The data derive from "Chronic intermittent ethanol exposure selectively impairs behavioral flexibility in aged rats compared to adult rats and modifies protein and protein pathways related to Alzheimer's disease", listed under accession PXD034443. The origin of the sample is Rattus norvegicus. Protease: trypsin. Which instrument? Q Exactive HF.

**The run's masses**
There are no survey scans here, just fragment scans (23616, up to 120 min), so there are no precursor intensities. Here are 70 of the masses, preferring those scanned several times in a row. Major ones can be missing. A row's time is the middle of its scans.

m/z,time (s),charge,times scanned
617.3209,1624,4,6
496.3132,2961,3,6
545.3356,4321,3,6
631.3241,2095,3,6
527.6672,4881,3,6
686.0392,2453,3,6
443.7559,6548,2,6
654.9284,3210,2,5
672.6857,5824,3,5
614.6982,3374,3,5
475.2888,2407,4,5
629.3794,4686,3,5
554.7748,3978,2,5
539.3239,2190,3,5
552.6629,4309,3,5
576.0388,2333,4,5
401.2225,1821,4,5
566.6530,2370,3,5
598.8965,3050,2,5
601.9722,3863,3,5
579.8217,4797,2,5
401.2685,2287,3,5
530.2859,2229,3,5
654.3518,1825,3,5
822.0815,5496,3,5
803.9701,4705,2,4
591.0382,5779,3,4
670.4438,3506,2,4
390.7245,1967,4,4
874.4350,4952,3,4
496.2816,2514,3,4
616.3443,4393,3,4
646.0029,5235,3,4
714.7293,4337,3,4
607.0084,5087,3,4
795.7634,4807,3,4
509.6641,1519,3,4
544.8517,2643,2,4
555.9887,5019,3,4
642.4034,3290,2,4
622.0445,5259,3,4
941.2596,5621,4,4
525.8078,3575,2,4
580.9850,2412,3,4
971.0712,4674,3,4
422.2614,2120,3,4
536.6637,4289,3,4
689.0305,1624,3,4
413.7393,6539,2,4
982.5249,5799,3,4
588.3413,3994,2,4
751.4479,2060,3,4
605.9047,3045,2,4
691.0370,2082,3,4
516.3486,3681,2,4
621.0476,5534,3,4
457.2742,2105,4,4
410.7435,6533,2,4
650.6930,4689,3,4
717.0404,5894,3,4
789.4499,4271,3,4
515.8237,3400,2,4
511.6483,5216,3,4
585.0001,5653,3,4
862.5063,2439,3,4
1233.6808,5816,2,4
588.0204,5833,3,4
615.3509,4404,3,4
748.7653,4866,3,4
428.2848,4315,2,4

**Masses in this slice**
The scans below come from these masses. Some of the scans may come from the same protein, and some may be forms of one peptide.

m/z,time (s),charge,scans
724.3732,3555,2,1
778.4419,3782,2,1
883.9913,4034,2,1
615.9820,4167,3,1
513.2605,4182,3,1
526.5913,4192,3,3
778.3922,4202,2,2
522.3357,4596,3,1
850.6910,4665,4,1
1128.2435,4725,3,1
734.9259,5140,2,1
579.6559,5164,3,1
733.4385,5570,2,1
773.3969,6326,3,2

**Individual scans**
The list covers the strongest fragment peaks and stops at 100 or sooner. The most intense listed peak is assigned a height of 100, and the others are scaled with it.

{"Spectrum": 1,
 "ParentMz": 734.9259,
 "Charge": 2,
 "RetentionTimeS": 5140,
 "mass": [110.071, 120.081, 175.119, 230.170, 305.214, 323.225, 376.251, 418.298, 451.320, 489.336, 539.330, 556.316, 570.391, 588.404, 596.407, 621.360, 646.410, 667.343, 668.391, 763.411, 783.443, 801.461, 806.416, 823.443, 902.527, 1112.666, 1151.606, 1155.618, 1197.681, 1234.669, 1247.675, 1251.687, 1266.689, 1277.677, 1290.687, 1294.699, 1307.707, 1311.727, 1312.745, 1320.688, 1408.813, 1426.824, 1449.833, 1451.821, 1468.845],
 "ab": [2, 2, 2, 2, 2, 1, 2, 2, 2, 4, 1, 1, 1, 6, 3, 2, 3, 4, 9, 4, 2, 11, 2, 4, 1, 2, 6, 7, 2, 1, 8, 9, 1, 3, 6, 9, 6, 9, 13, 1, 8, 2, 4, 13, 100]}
Candidate: (+304.21)-LLDYVPIGPR plus a sodium ion in place of a proton (+21.982 Da), site not determined [40%]; else none of these [60%]
Source protein: Vesicle-fusing ATPase (Nsf, Q9QUL6), if the peptide is right
Annotation: y1 175.119, whole tag 305.214, b1 418.298, y5 539.330, b3 668.391, y7 801.461, b8 1197.681, prec 1468.845

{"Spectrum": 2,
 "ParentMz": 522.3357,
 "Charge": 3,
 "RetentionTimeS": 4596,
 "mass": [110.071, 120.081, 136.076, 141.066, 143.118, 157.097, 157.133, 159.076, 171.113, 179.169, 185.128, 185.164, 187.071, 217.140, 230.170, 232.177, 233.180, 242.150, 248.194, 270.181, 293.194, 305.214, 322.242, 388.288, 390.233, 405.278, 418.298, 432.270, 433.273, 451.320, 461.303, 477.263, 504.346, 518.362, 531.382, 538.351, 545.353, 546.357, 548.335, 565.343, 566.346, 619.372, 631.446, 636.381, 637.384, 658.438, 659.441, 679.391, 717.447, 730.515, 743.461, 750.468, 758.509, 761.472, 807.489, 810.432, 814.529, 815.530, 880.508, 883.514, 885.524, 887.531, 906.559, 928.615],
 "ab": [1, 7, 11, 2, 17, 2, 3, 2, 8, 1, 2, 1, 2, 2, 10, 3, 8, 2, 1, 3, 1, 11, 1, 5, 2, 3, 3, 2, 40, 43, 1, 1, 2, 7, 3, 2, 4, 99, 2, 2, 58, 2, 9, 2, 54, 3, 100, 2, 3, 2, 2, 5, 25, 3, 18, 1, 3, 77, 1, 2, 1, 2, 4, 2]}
Candidate: (+304.21)-QLLVGLADK(+304.21) [99%]
Source protein: Sorting nexin-30 (Snx30, A0ABK0LGZ3)
Annotation: internal-GL-CO 143.118, internal-VG 157.097, internal-LA-CO 157.133, internal-AD-CO 159.076, internal-GL 171.113, internal-LA 185.128, internal-AD 187.071, internal-GLA 242.150, internal-LVG 270.181, whole tag 305.214, a1 405.278, b1 433.273, y1 451.320, a2 518.362, b2 546.357, y2-H2O 548.335, y2 566.346, y3-H2O 619.372, a3 631.446, y3 637.384, b3 659.441, a4 730.515, y4 750.468, b4 758.509, y5 807.489, b5 815.530, y6 906.559, b6 928.615

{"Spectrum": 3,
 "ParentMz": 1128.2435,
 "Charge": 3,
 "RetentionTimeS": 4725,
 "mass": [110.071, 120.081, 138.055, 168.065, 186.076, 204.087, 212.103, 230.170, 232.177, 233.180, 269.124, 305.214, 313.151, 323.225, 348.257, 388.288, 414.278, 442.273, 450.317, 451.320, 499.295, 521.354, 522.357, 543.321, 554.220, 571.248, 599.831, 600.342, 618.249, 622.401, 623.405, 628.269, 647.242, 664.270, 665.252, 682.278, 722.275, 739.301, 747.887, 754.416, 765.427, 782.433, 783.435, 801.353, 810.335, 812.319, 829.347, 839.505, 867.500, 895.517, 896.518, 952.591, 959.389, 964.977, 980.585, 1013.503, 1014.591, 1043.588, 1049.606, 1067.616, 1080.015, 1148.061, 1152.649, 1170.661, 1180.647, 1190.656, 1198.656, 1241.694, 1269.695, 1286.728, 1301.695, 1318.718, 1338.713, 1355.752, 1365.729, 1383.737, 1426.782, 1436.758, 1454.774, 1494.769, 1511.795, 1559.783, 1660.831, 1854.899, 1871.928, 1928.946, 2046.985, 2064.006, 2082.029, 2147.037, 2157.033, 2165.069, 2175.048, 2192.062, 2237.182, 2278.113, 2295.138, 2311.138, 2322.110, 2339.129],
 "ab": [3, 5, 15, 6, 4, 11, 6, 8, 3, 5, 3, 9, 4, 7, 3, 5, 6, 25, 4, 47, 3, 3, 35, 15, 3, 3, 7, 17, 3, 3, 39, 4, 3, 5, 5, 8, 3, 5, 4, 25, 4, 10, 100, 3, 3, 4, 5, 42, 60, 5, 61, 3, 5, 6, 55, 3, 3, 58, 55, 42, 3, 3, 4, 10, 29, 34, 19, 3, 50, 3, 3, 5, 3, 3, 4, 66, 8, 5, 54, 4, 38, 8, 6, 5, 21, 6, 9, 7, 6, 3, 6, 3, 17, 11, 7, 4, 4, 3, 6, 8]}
Candidate: (+304.21)-HTGPGILSMANAGPNTN(-17.03)GSQFFIC(+57.02)TAK(+304.21) [60%]; else (+304.21)-HTGPGILSMANAGPNTNGSQ(-17.03)FFIC(+57.02)TAK(+304.21) [10%]; else (+304.21)-HTGPGILSMANAGPN(-17.03)TNGSQFFIC(+57.02)TAK(+304.21) [5%]; else none of these [25%]
The doubt is over which residue is modified.
Source protein: Peptidyl-prolyl cis-trans isomerase A (Ppia, P10111), if the peptide is right
Annotation under the best match: H immonium 110.071, F immonium 120.081, internal-PN 212.103, internal-GPN 269.124, whole tag 305.214, internal-PNT 313.151, a1 414.278, b1 442.273, y1 451.320, y2 522.357, b2 543.321, internal-PNTN(-17.03)GS 554.220, b9 2+ 599.831, b3 600.342, y3 623.405, b13-NH3 2+ 747.887, b5 754.416, y4-H2O 765.427, y4 783.435, a6 839.505, b6 867.500, y5 896.518, a7 952.591, y15 2+ 964.977, b7 980.585, y6 1043.588, b8-H2O 1049.606, b8 1067.616, a9 1170.661, b9-H2O 1180.647, y7 1190.656, b9 1198.656, a10 1241.694, b10 1269.695, y8-NH3 1301.695, y8 1318.718, b11-H2O 1365.729, b11 1383.737, a12 1426.782, b12-H2O 1436.758, b12 1454.774, b13-NH3 1494.769, b13 1511.795, y11 1559.783, y12 1660.831, y14-NH3 1854.899, y14 1871.928, y15 1928.946, b19-H2O 2046.985, b20-H2O 2175.048, b21-H2O 2322.110

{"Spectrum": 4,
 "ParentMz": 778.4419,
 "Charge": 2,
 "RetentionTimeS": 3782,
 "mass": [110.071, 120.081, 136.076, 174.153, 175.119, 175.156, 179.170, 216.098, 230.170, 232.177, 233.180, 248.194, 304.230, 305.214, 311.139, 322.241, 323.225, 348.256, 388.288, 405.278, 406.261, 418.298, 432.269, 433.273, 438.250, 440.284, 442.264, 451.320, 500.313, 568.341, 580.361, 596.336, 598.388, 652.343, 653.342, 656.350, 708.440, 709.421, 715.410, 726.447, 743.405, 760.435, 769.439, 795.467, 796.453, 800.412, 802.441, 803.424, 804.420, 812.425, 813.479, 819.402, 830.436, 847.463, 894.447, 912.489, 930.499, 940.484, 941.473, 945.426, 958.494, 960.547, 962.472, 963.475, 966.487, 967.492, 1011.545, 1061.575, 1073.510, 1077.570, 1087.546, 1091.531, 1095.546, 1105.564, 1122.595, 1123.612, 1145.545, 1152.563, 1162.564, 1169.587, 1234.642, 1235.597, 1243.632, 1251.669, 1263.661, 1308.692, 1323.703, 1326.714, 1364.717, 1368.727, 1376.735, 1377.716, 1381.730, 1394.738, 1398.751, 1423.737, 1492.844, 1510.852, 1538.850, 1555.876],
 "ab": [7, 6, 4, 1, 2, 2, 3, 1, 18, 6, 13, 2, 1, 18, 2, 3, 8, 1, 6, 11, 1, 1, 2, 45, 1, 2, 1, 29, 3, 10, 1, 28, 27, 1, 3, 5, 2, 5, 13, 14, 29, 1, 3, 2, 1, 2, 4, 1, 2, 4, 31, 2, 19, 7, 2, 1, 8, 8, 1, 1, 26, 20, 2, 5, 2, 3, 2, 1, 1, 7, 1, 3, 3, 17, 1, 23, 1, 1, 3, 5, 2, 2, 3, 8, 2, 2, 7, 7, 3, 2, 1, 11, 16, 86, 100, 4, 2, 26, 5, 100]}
Candidate: (+304.21)-QYFSQFK(+304.21) [99%]
Source protein: Cytoglobin (Cygb, Q921A4)
Annotation: F immonium 120.081, Y immonium 136.076, whole tag 305.214, a1 405.278, b1 433.273, y1 451.320, a2 568.341, b2 596.336, y2 598.388, y3-H2O 708.440, y3-NH3 709.421, a3 715.410, y3 726.447, b3 743.405, prec-H2O 2+ 769.439, y4-H2O 795.467, y4-NH3 796.453, a4 802.441, b4-H2O 812.425, y4 813.479, b4 830.436, a5 930.499, b5-H2O 940.484, b5-NH3 941.473, b5 958.494, y5 960.547, a6 1077.570, b6-H2O 1087.546, b6 1105.564, y6 1123.612, prec 1555.876

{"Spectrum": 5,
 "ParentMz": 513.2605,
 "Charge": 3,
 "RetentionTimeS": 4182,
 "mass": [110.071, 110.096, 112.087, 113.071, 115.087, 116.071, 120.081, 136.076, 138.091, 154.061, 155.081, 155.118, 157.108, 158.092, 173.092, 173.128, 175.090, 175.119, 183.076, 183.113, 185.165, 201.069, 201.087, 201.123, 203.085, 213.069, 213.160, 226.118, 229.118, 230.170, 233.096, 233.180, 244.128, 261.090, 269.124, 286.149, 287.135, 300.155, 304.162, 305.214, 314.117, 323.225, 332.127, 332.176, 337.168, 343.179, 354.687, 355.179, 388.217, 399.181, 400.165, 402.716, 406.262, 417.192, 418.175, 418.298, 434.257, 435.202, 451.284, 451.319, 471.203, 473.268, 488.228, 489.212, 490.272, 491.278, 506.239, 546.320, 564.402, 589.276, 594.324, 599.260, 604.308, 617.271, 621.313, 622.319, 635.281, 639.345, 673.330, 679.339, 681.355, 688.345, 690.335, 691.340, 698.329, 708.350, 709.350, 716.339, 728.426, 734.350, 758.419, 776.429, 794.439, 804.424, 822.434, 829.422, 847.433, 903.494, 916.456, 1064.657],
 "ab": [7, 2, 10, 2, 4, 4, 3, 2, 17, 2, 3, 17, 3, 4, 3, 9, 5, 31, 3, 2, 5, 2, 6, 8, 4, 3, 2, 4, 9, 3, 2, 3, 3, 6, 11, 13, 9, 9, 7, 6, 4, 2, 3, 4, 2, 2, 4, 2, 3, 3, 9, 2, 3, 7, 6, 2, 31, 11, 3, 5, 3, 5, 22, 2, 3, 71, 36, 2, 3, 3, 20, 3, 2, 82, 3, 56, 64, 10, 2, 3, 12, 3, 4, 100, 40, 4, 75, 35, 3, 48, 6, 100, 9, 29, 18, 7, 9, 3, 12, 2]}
Candidate: (+304.21)-EGMSIVE(-18.01)AMER [75%]; else none of these [25%]
Source protein: Peptidyl-prolyl cis-trans isomerase A (Ppia, P10111), if the peptide is right
Annotation: R-NH3 immonium 112.087, internal-E(-18.01)A-CO 155.081, y1-H2O 157.108, y1-NH3 158.092, internal-SI-CO 173.128, internal-AM-CO 175.090, y1 175.119, internal-E(-18.01)A 183.076, internal-SI-H2O 183.113, internal-IV-CO 185.165, internal-SI 201.123, internal-AM 203.085, internal-IV 213.160, internal-ME-CO 233.096, internal-ME 261.090, y2-H2O 286.149, y2-NH3 287.135, y2 304.162, whole tag 305.214, internal-E(-18.01)AM 314.117, internal-AME 332.127, a1 406.262, y3-H2O 417.192, y3-NH3 418.175, b1 434.257, y3 435.202, b2-H2O 473.268, y4-H2O 488.228, y4-NH3 489.212, b2 491.278, y4 506.239, a3 594.324, y5-H2O 599.260, b3-H2O 604.308, y5 617.271, b3 622.319, a4 681.355, b4-H2O 691.340, y6-H2O 698.329, b4 709.350, y6 716.339, a5 794.439, b5-H2O 804.424, b5 822.434, y7 829.422, b6-H2O 903.494, y8 916.456

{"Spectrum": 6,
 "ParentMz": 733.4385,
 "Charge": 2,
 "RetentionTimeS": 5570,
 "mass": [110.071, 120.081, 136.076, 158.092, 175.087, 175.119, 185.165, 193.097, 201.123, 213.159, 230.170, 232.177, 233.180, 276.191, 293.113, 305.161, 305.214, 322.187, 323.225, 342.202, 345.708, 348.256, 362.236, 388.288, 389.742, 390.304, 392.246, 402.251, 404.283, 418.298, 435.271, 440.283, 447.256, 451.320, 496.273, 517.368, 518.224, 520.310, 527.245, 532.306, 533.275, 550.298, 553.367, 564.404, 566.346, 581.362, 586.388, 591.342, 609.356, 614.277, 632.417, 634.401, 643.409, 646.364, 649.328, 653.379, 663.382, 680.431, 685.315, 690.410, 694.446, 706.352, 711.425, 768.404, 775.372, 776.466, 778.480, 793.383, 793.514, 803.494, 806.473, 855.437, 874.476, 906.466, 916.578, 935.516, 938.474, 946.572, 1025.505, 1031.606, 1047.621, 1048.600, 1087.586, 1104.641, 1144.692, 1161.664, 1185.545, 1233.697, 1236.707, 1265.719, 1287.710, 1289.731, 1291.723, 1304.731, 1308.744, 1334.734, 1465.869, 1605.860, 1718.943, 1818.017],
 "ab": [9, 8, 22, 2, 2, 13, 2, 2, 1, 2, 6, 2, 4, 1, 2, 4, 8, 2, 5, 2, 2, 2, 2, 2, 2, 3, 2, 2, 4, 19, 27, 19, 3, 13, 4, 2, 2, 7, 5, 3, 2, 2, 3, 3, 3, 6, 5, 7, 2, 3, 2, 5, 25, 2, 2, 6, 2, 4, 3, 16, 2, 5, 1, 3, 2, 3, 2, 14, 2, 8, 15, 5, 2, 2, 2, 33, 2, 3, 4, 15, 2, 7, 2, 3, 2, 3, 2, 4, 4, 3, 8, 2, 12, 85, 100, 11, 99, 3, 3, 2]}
Candidate: (+304.21)-GGTAVILDIFR [99%]
Source protein: N-terminal EF-hand calcium-binding protein 2 (Necab2, F1LQY6)
Annotation: F immonium 120.081, y1-NH3 158.092, y1 175.119, y2-NH3 305.161, whole tag 305.214, y2 322.187, b1 362.236, y3 435.271, b3 520.310, y4-NH3 533.275, y4 550.298, b4 591.342, y5 663.382, b5 690.410, y6 776.466, b6 803.494, b7 916.578, y8 946.572, b8 1031.606, y9 1047.621, y10 1104.641, b9 1144.692, prec 1465.869

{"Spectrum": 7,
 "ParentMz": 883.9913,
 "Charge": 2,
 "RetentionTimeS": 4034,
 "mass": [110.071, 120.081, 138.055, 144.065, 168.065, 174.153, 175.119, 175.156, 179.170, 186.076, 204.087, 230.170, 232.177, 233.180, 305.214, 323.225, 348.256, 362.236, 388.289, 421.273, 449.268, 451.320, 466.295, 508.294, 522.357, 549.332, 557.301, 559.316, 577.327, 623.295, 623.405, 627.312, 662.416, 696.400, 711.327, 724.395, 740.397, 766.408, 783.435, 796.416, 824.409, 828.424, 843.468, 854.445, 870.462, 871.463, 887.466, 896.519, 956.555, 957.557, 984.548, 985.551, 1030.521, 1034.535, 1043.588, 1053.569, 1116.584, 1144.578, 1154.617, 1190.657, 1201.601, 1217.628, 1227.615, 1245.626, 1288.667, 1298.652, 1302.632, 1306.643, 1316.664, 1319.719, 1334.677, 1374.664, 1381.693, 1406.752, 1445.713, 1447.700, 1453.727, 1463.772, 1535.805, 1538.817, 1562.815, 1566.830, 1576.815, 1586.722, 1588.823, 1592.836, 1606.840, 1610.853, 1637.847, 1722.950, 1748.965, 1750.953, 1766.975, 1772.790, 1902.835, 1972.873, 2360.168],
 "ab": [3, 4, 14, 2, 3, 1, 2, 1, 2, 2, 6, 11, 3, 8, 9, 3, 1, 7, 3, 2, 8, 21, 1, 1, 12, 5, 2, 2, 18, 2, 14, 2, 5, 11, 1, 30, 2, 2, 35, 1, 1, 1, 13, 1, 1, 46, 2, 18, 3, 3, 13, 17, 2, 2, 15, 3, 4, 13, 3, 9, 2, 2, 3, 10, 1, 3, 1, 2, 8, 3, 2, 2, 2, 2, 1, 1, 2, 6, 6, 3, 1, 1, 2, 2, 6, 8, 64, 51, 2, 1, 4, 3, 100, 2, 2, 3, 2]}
Candidate: (+304.21)-GSQFFIC(+57.02)TAK(+304.21) [99%]
Source protein: Peptidyl-prolyl cis-trans isomerase A (Ppia, P10111)
Annotation: F immonium 120.081, whole tag 305.214, b1 362.236, a2 421.273, b2 449.268, y1 451.320, y2 522.357, a3 549.332, b3-H2O 559.316, b3 577.327, y3 623.405, a4 696.400, b4 724.395, y4-NH3 766.408, y4 783.435, a5 843.468, b5 871.463, y5 896.519, a6 956.555, a6 iso1 957.557, b6 984.548, y6 1043.588, a7 1116.584, b7 1144.578, y7 1190.657, a8 1217.628, b8-H2O 1227.615, b8 1245.626, a9 1288.667, b9-H2O 1298.652, b9 1316.664, prec 1766.975

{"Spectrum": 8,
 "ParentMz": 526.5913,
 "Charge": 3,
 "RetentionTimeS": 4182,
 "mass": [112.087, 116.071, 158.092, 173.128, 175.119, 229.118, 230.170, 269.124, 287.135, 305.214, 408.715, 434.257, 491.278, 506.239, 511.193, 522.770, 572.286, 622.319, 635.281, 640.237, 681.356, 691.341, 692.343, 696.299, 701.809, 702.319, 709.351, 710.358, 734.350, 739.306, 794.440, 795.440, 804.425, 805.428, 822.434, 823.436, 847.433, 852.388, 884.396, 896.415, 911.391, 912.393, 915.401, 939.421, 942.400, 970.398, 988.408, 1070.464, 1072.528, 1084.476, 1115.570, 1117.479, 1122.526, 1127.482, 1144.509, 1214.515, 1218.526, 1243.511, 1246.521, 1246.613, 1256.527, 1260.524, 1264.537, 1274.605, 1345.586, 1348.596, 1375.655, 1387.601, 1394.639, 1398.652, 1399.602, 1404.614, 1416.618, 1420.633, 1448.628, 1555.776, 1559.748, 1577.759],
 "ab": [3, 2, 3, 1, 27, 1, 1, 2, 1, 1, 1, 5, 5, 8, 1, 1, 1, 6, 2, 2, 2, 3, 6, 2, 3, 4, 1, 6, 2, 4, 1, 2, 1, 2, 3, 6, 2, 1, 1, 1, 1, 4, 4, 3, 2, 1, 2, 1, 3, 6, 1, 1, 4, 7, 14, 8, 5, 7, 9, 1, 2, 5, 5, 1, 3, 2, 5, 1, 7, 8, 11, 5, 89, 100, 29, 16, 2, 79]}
Candidate: (+304.21)-EGMSIVEAMER with a sodium ion in place of a proton (+21.982 Da) (unlocalised) [90%]
Source protein: Peptidyl-prolyl cis-trans isomerase A (Ppia, P10111)
Annotation: R-NH3 immonium 112.087, y1-NH3 158.092, y1 175.119, y2-NH3 287.135, whole tag 305.214, b1 434.257, b2 491.278, y4 506.239, b3 622.319, y5-NH3 640.237, a4 681.356, b4-H2O 691.341, b4 709.351, y6-NH3 739.306, a5 794.440, b5-H2O 804.425, b5 822.434, y7-NH3 852.388, y8-NH3 939.421, y9-NH3 1070.464, b7 1072.528, y10-NH3 1127.482, y10 1144.509, a9 1246.613, b9 1274.605, prec 1577.759

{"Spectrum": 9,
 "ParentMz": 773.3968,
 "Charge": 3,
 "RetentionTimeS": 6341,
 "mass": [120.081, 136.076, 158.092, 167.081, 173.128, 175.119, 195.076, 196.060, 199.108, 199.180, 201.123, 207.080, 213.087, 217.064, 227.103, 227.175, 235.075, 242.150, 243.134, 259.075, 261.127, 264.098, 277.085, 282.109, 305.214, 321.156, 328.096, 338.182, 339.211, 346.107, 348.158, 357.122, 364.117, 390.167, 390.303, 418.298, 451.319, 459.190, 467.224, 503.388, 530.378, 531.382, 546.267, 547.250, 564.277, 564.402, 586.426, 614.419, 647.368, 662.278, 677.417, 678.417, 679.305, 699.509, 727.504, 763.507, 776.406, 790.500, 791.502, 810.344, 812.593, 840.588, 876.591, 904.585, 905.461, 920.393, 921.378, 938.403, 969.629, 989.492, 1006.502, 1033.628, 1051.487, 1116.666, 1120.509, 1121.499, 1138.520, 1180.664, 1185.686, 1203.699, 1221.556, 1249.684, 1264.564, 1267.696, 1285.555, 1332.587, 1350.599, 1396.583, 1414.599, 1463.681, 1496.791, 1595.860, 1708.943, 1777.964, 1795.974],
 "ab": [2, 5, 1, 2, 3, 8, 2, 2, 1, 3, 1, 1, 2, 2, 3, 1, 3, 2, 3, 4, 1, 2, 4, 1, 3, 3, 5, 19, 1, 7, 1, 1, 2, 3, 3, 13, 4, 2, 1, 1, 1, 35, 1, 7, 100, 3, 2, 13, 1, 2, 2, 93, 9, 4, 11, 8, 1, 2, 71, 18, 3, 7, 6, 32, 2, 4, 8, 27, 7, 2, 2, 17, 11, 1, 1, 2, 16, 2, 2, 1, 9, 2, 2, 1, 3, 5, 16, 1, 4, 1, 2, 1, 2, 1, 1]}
Candidate: (+304.21)-LLM(+15.99)LIEM(+15.99)SLQMDPEYR [99%]
Source protein: Vesicle-fusing ATPase (Nsf, Q9QUL6)
Annotation: Y immonium 136.076, y1-NH3 158.092, internal-SL-CO 173.128, y1 175.119, internal-PE-CO 199.108, internal-LI-CO 199.180, internal-SL 201.123, internal-M(+15.99)S-CO 207.080, internal-DP 213.087, internal-M(+15.99)S-H2O 217.064, internal-PE 227.103, internal-LI 227.175, internal-M(+15.99)S 235.075, internal-LQ 242.150, internal-IE 243.134, internal-EM(+15.99)-H2O 259.075, internal-LM(+15.99) 261.127, internal-EM(+15.99) 277.085, whole tag 305.214, y2-NH3 321.156, y2 338.182, internal-EM(+15.99)S-H2O 346.107, internal-M(+15.99)SL 348.158, internal-EM(+15.99)S 364.117, internal-IEM(+15.99) 390.167, a1 390.303, b1 418.298, y3 467.224, a2 503.388, b2 531.382, y4-H2O 546.267, y4-NH3 547.250, y4 564.277, b3-CH4SO 614.419, y5-NH3 662.278, b3 678.417, y5 679.305, b4-CH4SO 727.504, a4 763.507, b4 791.502, y6 810.344, b5-CH4SO 840.588, a5 876.591, b5 904.585, y7-H2O 920.393, y7-NH3 921.378, y7 938.403, b6-CH4SO 969.629, b6 1033.628, y8 1051.487, b7-CH4SO 1116.666, y9-H2O 1120.509, y9-NH3 1121.499, y9 1138.520, b7 1180.664, b8-CH4SO 1203.699, y10-CH4SO 1221.556, b8-H2O 1249.684, b8 1267.696, y10 1285.555, y11-CH4SO 1350.599, y11-H2O 1396.583, y11 1414.599, y12-CH4SO 1463.681

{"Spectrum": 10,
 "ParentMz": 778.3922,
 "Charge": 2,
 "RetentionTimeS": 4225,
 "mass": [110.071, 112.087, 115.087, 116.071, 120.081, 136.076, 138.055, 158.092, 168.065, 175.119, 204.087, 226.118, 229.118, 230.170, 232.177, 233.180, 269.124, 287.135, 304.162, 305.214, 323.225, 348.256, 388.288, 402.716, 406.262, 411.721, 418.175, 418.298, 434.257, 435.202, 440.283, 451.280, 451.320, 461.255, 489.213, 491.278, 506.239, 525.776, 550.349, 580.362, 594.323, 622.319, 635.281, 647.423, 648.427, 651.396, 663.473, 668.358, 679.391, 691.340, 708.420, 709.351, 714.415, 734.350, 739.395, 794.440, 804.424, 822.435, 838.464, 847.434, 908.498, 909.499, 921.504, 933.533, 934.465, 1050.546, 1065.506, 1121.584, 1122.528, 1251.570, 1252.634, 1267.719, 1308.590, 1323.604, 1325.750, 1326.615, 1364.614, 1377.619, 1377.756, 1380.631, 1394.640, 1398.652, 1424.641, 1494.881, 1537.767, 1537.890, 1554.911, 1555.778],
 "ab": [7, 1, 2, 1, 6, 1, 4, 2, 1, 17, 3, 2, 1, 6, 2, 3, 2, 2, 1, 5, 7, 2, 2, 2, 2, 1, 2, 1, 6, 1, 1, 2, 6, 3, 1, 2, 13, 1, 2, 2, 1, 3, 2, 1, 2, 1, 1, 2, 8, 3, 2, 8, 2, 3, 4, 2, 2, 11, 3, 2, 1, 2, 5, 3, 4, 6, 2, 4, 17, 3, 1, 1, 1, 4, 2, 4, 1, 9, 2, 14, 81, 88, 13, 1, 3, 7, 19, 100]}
Compared with scan 8, the neutral mass is about 21.98 Da lighter. Shared peaks include that scan's b1, b2, b3, b4, b5, y1 and y4. Shifted by that mass: that scan's b7 to 1050.546, b9 to 1252.634, y10 to 1122.528.
Candidate: (+304.21)-EGMSIVEAMER [99%]
Source protein: Peptidyl-prolyl cis-trans isomerase A (Ppia, P10111)
Annotation: R-NH3 immonium 112.087, y1-NH3 158.092, y1 175.119, y2-NH3 287.135, y2 304.162, whole tag 305.214, a1 406.262, y3-NH3 418.175, b1 434.257, y3 435.202, y4-NH3 489.213, b2 491.278, y4 506.239, a3 594.323, b3 622.319, y5 635.281, b4-H2O 691.340, b4 709.351, y6 734.350, a5 794.440, b5-H2O 804.424, b5 822.435, y7 847.434, b6 921.504, y8 934.465, b7 1050.546, y9 1065.506, b8 1121.584, y10 1122.528, b9 1252.634, prec 1555.778

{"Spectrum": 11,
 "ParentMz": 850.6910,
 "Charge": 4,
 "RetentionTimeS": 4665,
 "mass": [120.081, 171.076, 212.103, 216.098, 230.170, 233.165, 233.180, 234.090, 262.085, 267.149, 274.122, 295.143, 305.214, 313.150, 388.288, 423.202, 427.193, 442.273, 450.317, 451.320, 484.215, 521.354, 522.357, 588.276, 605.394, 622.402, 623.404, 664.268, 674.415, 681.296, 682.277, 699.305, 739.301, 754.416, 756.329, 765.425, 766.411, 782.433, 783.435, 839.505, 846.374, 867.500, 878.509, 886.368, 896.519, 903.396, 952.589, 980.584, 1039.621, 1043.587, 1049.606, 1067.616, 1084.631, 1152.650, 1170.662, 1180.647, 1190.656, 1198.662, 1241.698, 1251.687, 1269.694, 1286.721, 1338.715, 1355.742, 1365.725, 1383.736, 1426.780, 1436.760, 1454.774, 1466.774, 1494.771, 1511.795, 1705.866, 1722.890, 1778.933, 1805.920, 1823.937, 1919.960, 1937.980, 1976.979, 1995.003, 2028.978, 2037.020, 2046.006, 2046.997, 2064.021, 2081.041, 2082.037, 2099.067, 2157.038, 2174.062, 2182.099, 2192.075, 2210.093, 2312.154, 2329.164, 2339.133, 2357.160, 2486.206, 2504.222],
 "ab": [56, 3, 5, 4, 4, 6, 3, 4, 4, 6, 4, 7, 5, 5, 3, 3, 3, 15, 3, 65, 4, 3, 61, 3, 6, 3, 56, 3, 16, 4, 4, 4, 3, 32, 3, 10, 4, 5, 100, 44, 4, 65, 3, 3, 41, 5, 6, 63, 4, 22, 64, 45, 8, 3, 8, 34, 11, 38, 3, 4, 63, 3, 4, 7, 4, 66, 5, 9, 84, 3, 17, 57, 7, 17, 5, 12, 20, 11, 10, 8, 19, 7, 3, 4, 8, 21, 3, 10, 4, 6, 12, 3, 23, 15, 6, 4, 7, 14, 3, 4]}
Compared with scan 7, the neutral mass is about 1632.77 Da heavier. Shared peaks include scan 7's y1, y2, y3, y4, y5, y6 and y7. Shifted by that mass: that scan's b1 to 1995.003 (b18 here), b2 to 2082.037 (b19 here), b3 to 2210.093 (b20 here), b4 to 2357.160 (b21 here), b5 to 2504.222 (b22 here).
Candidate: (+304.21)-HTGPGILSMANAGPNTNGSQFFIC(+57.02)TAK(+304.21) [99%]
Source protein: Peptidyl-prolyl cis-trans isomerase A (Ppia, P10111)
Annotation: F immonium 120.081, internal-PN 212.103, internal-NT 216.098, internal-C(+57.02)T-CO 234.090, internal-C(+57.02)T 262.085, internal-FF-CO 267.149, internal-IC(+57.02) 274.122, internal-FF 295.143, whole tag 305.214, internal-PNT 313.150, internal-QFF 423.202, internal-PNTN 427.193, b1 442.273, y1 451.320, internal-PNTNG 484.215, y2 522.357, y3-H2O 605.394, y3 623.404, b5 754.416, y4-H2O 765.425, y4-NH3 766.411, y4 783.435, a6 839.505, b6 867.500, y5-H2O 878.509, y5 896.519, a7 952.589, b7 980.584, a8 1039.621, y6 1043.587, b8-H2O 1049.606, b8 1067.616, a9 1170.662, b9-H2O 1180.647, y7 1190.656, b9 1198.662, a10 1241.698, b10-H2O 1251.687, b10 1269.694, a11 1355.742, b11-H2O 1365.725, b11 1383.736, a12 1426.780, b12-H2O 1436.760, b12 1454.774, b13-NH3 1494.771, b13 1511.795, b15-NH3 1705.866, b15 1722.890, b16-H2O 1805.920, b16 1823.937, b17-H2O 1919.960, b17 1937.980, b18-H2O 1976.979, b18 1995.003, b19-H2O 2064.021, b19 2082.037, a20 2182.099, b20-H2O 2192.075, b20 2210.093, a21 2329.164, b21-H2O 2339.133, b21 2357.160, b22-H2O 2486.206, b22 2504.222

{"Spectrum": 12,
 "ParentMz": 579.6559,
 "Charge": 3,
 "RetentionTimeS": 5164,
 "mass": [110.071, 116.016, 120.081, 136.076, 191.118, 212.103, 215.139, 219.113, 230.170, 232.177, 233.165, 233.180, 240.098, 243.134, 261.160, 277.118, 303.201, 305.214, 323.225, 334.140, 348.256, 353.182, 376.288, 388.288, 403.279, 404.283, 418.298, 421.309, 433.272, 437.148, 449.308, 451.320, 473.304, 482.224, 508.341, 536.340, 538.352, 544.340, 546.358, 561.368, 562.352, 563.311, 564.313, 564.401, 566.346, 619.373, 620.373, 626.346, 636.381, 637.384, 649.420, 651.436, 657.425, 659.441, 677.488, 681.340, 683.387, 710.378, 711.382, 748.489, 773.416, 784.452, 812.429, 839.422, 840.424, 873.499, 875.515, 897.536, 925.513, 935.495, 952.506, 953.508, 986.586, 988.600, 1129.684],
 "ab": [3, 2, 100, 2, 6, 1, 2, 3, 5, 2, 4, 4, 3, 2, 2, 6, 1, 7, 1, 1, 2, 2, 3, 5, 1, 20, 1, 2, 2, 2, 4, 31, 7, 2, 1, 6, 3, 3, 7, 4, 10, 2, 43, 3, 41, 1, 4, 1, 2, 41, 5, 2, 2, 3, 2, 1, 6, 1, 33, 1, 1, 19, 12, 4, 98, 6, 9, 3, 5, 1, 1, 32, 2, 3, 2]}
Candidate: (+304.21)-VC(+57.02)FELFADK(+304.21) [99%]
Source protein: Peptidyl-prolyl cis-trans isomerase A (Ppia, P10111)
Annotation: F immonium 120.081, internal-FA-CO 191.118, internal-EL-CO 215.139, internal-FA 219.113, internal-LF-CO 233.165, internal-EL 243.134, internal-LF 261.160, internal-FE 277.118, whole tag 305.214, internal-FAD 334.140, a1 376.288, b1 404.283, internal-C(+57.02)FE 437.148, y1 451.320, b2 564.313, y2 566.346, y3-H2O 619.373, y3 637.384, a3 683.387, b3 711.382, y4 784.452, a4 812.429, b4 840.424, y5 897.536, a5 925.513, b5-H2O 935.495, b5 953.508

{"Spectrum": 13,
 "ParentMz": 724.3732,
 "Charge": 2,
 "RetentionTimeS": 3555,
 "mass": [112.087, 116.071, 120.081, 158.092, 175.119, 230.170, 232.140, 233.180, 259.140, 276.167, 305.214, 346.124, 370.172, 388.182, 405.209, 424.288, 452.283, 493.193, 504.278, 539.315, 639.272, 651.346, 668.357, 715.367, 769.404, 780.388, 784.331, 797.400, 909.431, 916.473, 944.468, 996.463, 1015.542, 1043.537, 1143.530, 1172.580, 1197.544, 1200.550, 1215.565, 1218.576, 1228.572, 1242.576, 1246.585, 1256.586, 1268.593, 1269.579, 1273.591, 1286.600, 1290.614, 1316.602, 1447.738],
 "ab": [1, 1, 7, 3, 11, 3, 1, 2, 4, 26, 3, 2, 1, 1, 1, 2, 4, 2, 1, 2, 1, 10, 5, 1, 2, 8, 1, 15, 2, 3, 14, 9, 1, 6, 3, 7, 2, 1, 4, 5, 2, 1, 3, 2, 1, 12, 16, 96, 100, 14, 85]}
Candidate: (+304.21)-FSEEFVETR [99%]
Source protein: Sorting nexin-30 (Snx30, A0ABK0LGZ3)
Annotation: R-NH3 immonium 112.087, F immonium 120.081, y1-NH3 158.092, y1 175.119, y2-NH3 259.140, y2 276.167, whole tag 305.214, internal-SEE 346.124, y3-NH3 388.182, y3 405.209, a1 424.288, b1 452.283, internal-SEEF 493.193, y4 504.278, b2 539.315, y5 651.346, b3 668.357, prec-H2O 2+ 715.367, a4 769.404, y6 780.388, b4 797.400, y7 909.431, a5 916.473, b5 944.468, y8 996.463, a6 1015.542, b6 1043.537, b7 1172.580, prec 1447.738

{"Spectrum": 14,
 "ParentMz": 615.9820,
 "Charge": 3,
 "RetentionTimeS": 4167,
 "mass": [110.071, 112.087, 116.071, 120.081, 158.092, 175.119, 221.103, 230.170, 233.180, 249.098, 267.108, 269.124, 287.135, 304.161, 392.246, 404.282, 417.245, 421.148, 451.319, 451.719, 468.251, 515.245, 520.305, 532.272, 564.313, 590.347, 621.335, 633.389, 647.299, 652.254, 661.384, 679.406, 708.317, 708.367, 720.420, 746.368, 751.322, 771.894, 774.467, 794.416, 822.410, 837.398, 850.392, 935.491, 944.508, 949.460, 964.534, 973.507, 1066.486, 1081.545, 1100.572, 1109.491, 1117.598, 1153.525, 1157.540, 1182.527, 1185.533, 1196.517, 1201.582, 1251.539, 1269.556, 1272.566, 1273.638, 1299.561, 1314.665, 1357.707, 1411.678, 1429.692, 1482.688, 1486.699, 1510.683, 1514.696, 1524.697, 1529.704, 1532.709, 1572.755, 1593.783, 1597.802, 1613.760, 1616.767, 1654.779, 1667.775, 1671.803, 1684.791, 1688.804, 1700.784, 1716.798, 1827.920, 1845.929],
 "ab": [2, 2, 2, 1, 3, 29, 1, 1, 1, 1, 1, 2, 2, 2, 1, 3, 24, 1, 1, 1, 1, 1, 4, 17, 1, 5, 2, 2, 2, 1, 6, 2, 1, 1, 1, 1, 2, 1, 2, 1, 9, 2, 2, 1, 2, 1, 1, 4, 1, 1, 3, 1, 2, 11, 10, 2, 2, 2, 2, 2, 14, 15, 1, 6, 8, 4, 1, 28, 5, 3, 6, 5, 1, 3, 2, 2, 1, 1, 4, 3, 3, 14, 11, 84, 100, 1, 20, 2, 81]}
Candidate: no confident match

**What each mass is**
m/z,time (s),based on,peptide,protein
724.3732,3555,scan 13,(+304.21)-FSEEFVETR,Snx30
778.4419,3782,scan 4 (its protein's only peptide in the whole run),(+304.21)-QYFSQFK(+304.21),Cygb (rests on one peptide)
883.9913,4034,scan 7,(+304.21)-GSQFFIC(+57.02)TAK(+304.21),Ppia
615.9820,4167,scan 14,no label,-
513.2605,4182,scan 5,(+304.21)-EGMSIVE(-18.01)AMER (uncertain),"Ppia, if the peptide is right"
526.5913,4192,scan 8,"(+304.21)-EGMSIVEAMER and a sodium ion in place of a proton (+21.982 Da), position not fixed by the fragments",Ppia
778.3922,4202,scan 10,(+304.21)-EGMSIVEAMER,Ppia
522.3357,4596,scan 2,(+304.21)-QLLVGLADK(+304.21),Snx30
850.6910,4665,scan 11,(+304.21)-HTGPGILSMANAGPNTNGSQFFIC(+57.02)TAK(+304.21),Ppia
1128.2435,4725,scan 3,(+304.21)-HTGPGILSMANAGPNTN(-17.03)GSQFFIC(+57.02)TAK(+304.21) (uncertain),"Ppia, if the peptide is right"
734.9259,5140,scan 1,(+304.21)-LLDYVPIGPR + a sodium ion in place of a proton (+21.982 Da) (site open) (only a guess),"Nsf, if the peptide is right"
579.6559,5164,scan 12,(+304.21)-VC(+57.02)FELFADK(+304.21),Ppia
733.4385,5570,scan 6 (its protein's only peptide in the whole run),(+304.21)-GGTAVILDIFR,Necab2 (rests on one peptide)
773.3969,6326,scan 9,(+304.21)-LLM(+15.99)LIEM(+15.99)SLQMDPEYR,Nsf

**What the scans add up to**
- Scans 2 and 13: 2 peptides of Sorting nexin-30 (Snx30, A0ABK0LGZ3). These scans cover residues 168-176 and 409-417 of its 443 residues.
- Scans 7, 8, 10, 11 and 12: 4 peptides of Peptidyl-prolyl cis-trans isomerase A (Ppia, P10111). These scans cover residues 20-28, 92-118 and 134-144 of its 164 residues. Scans 3 and 5 may belong here too.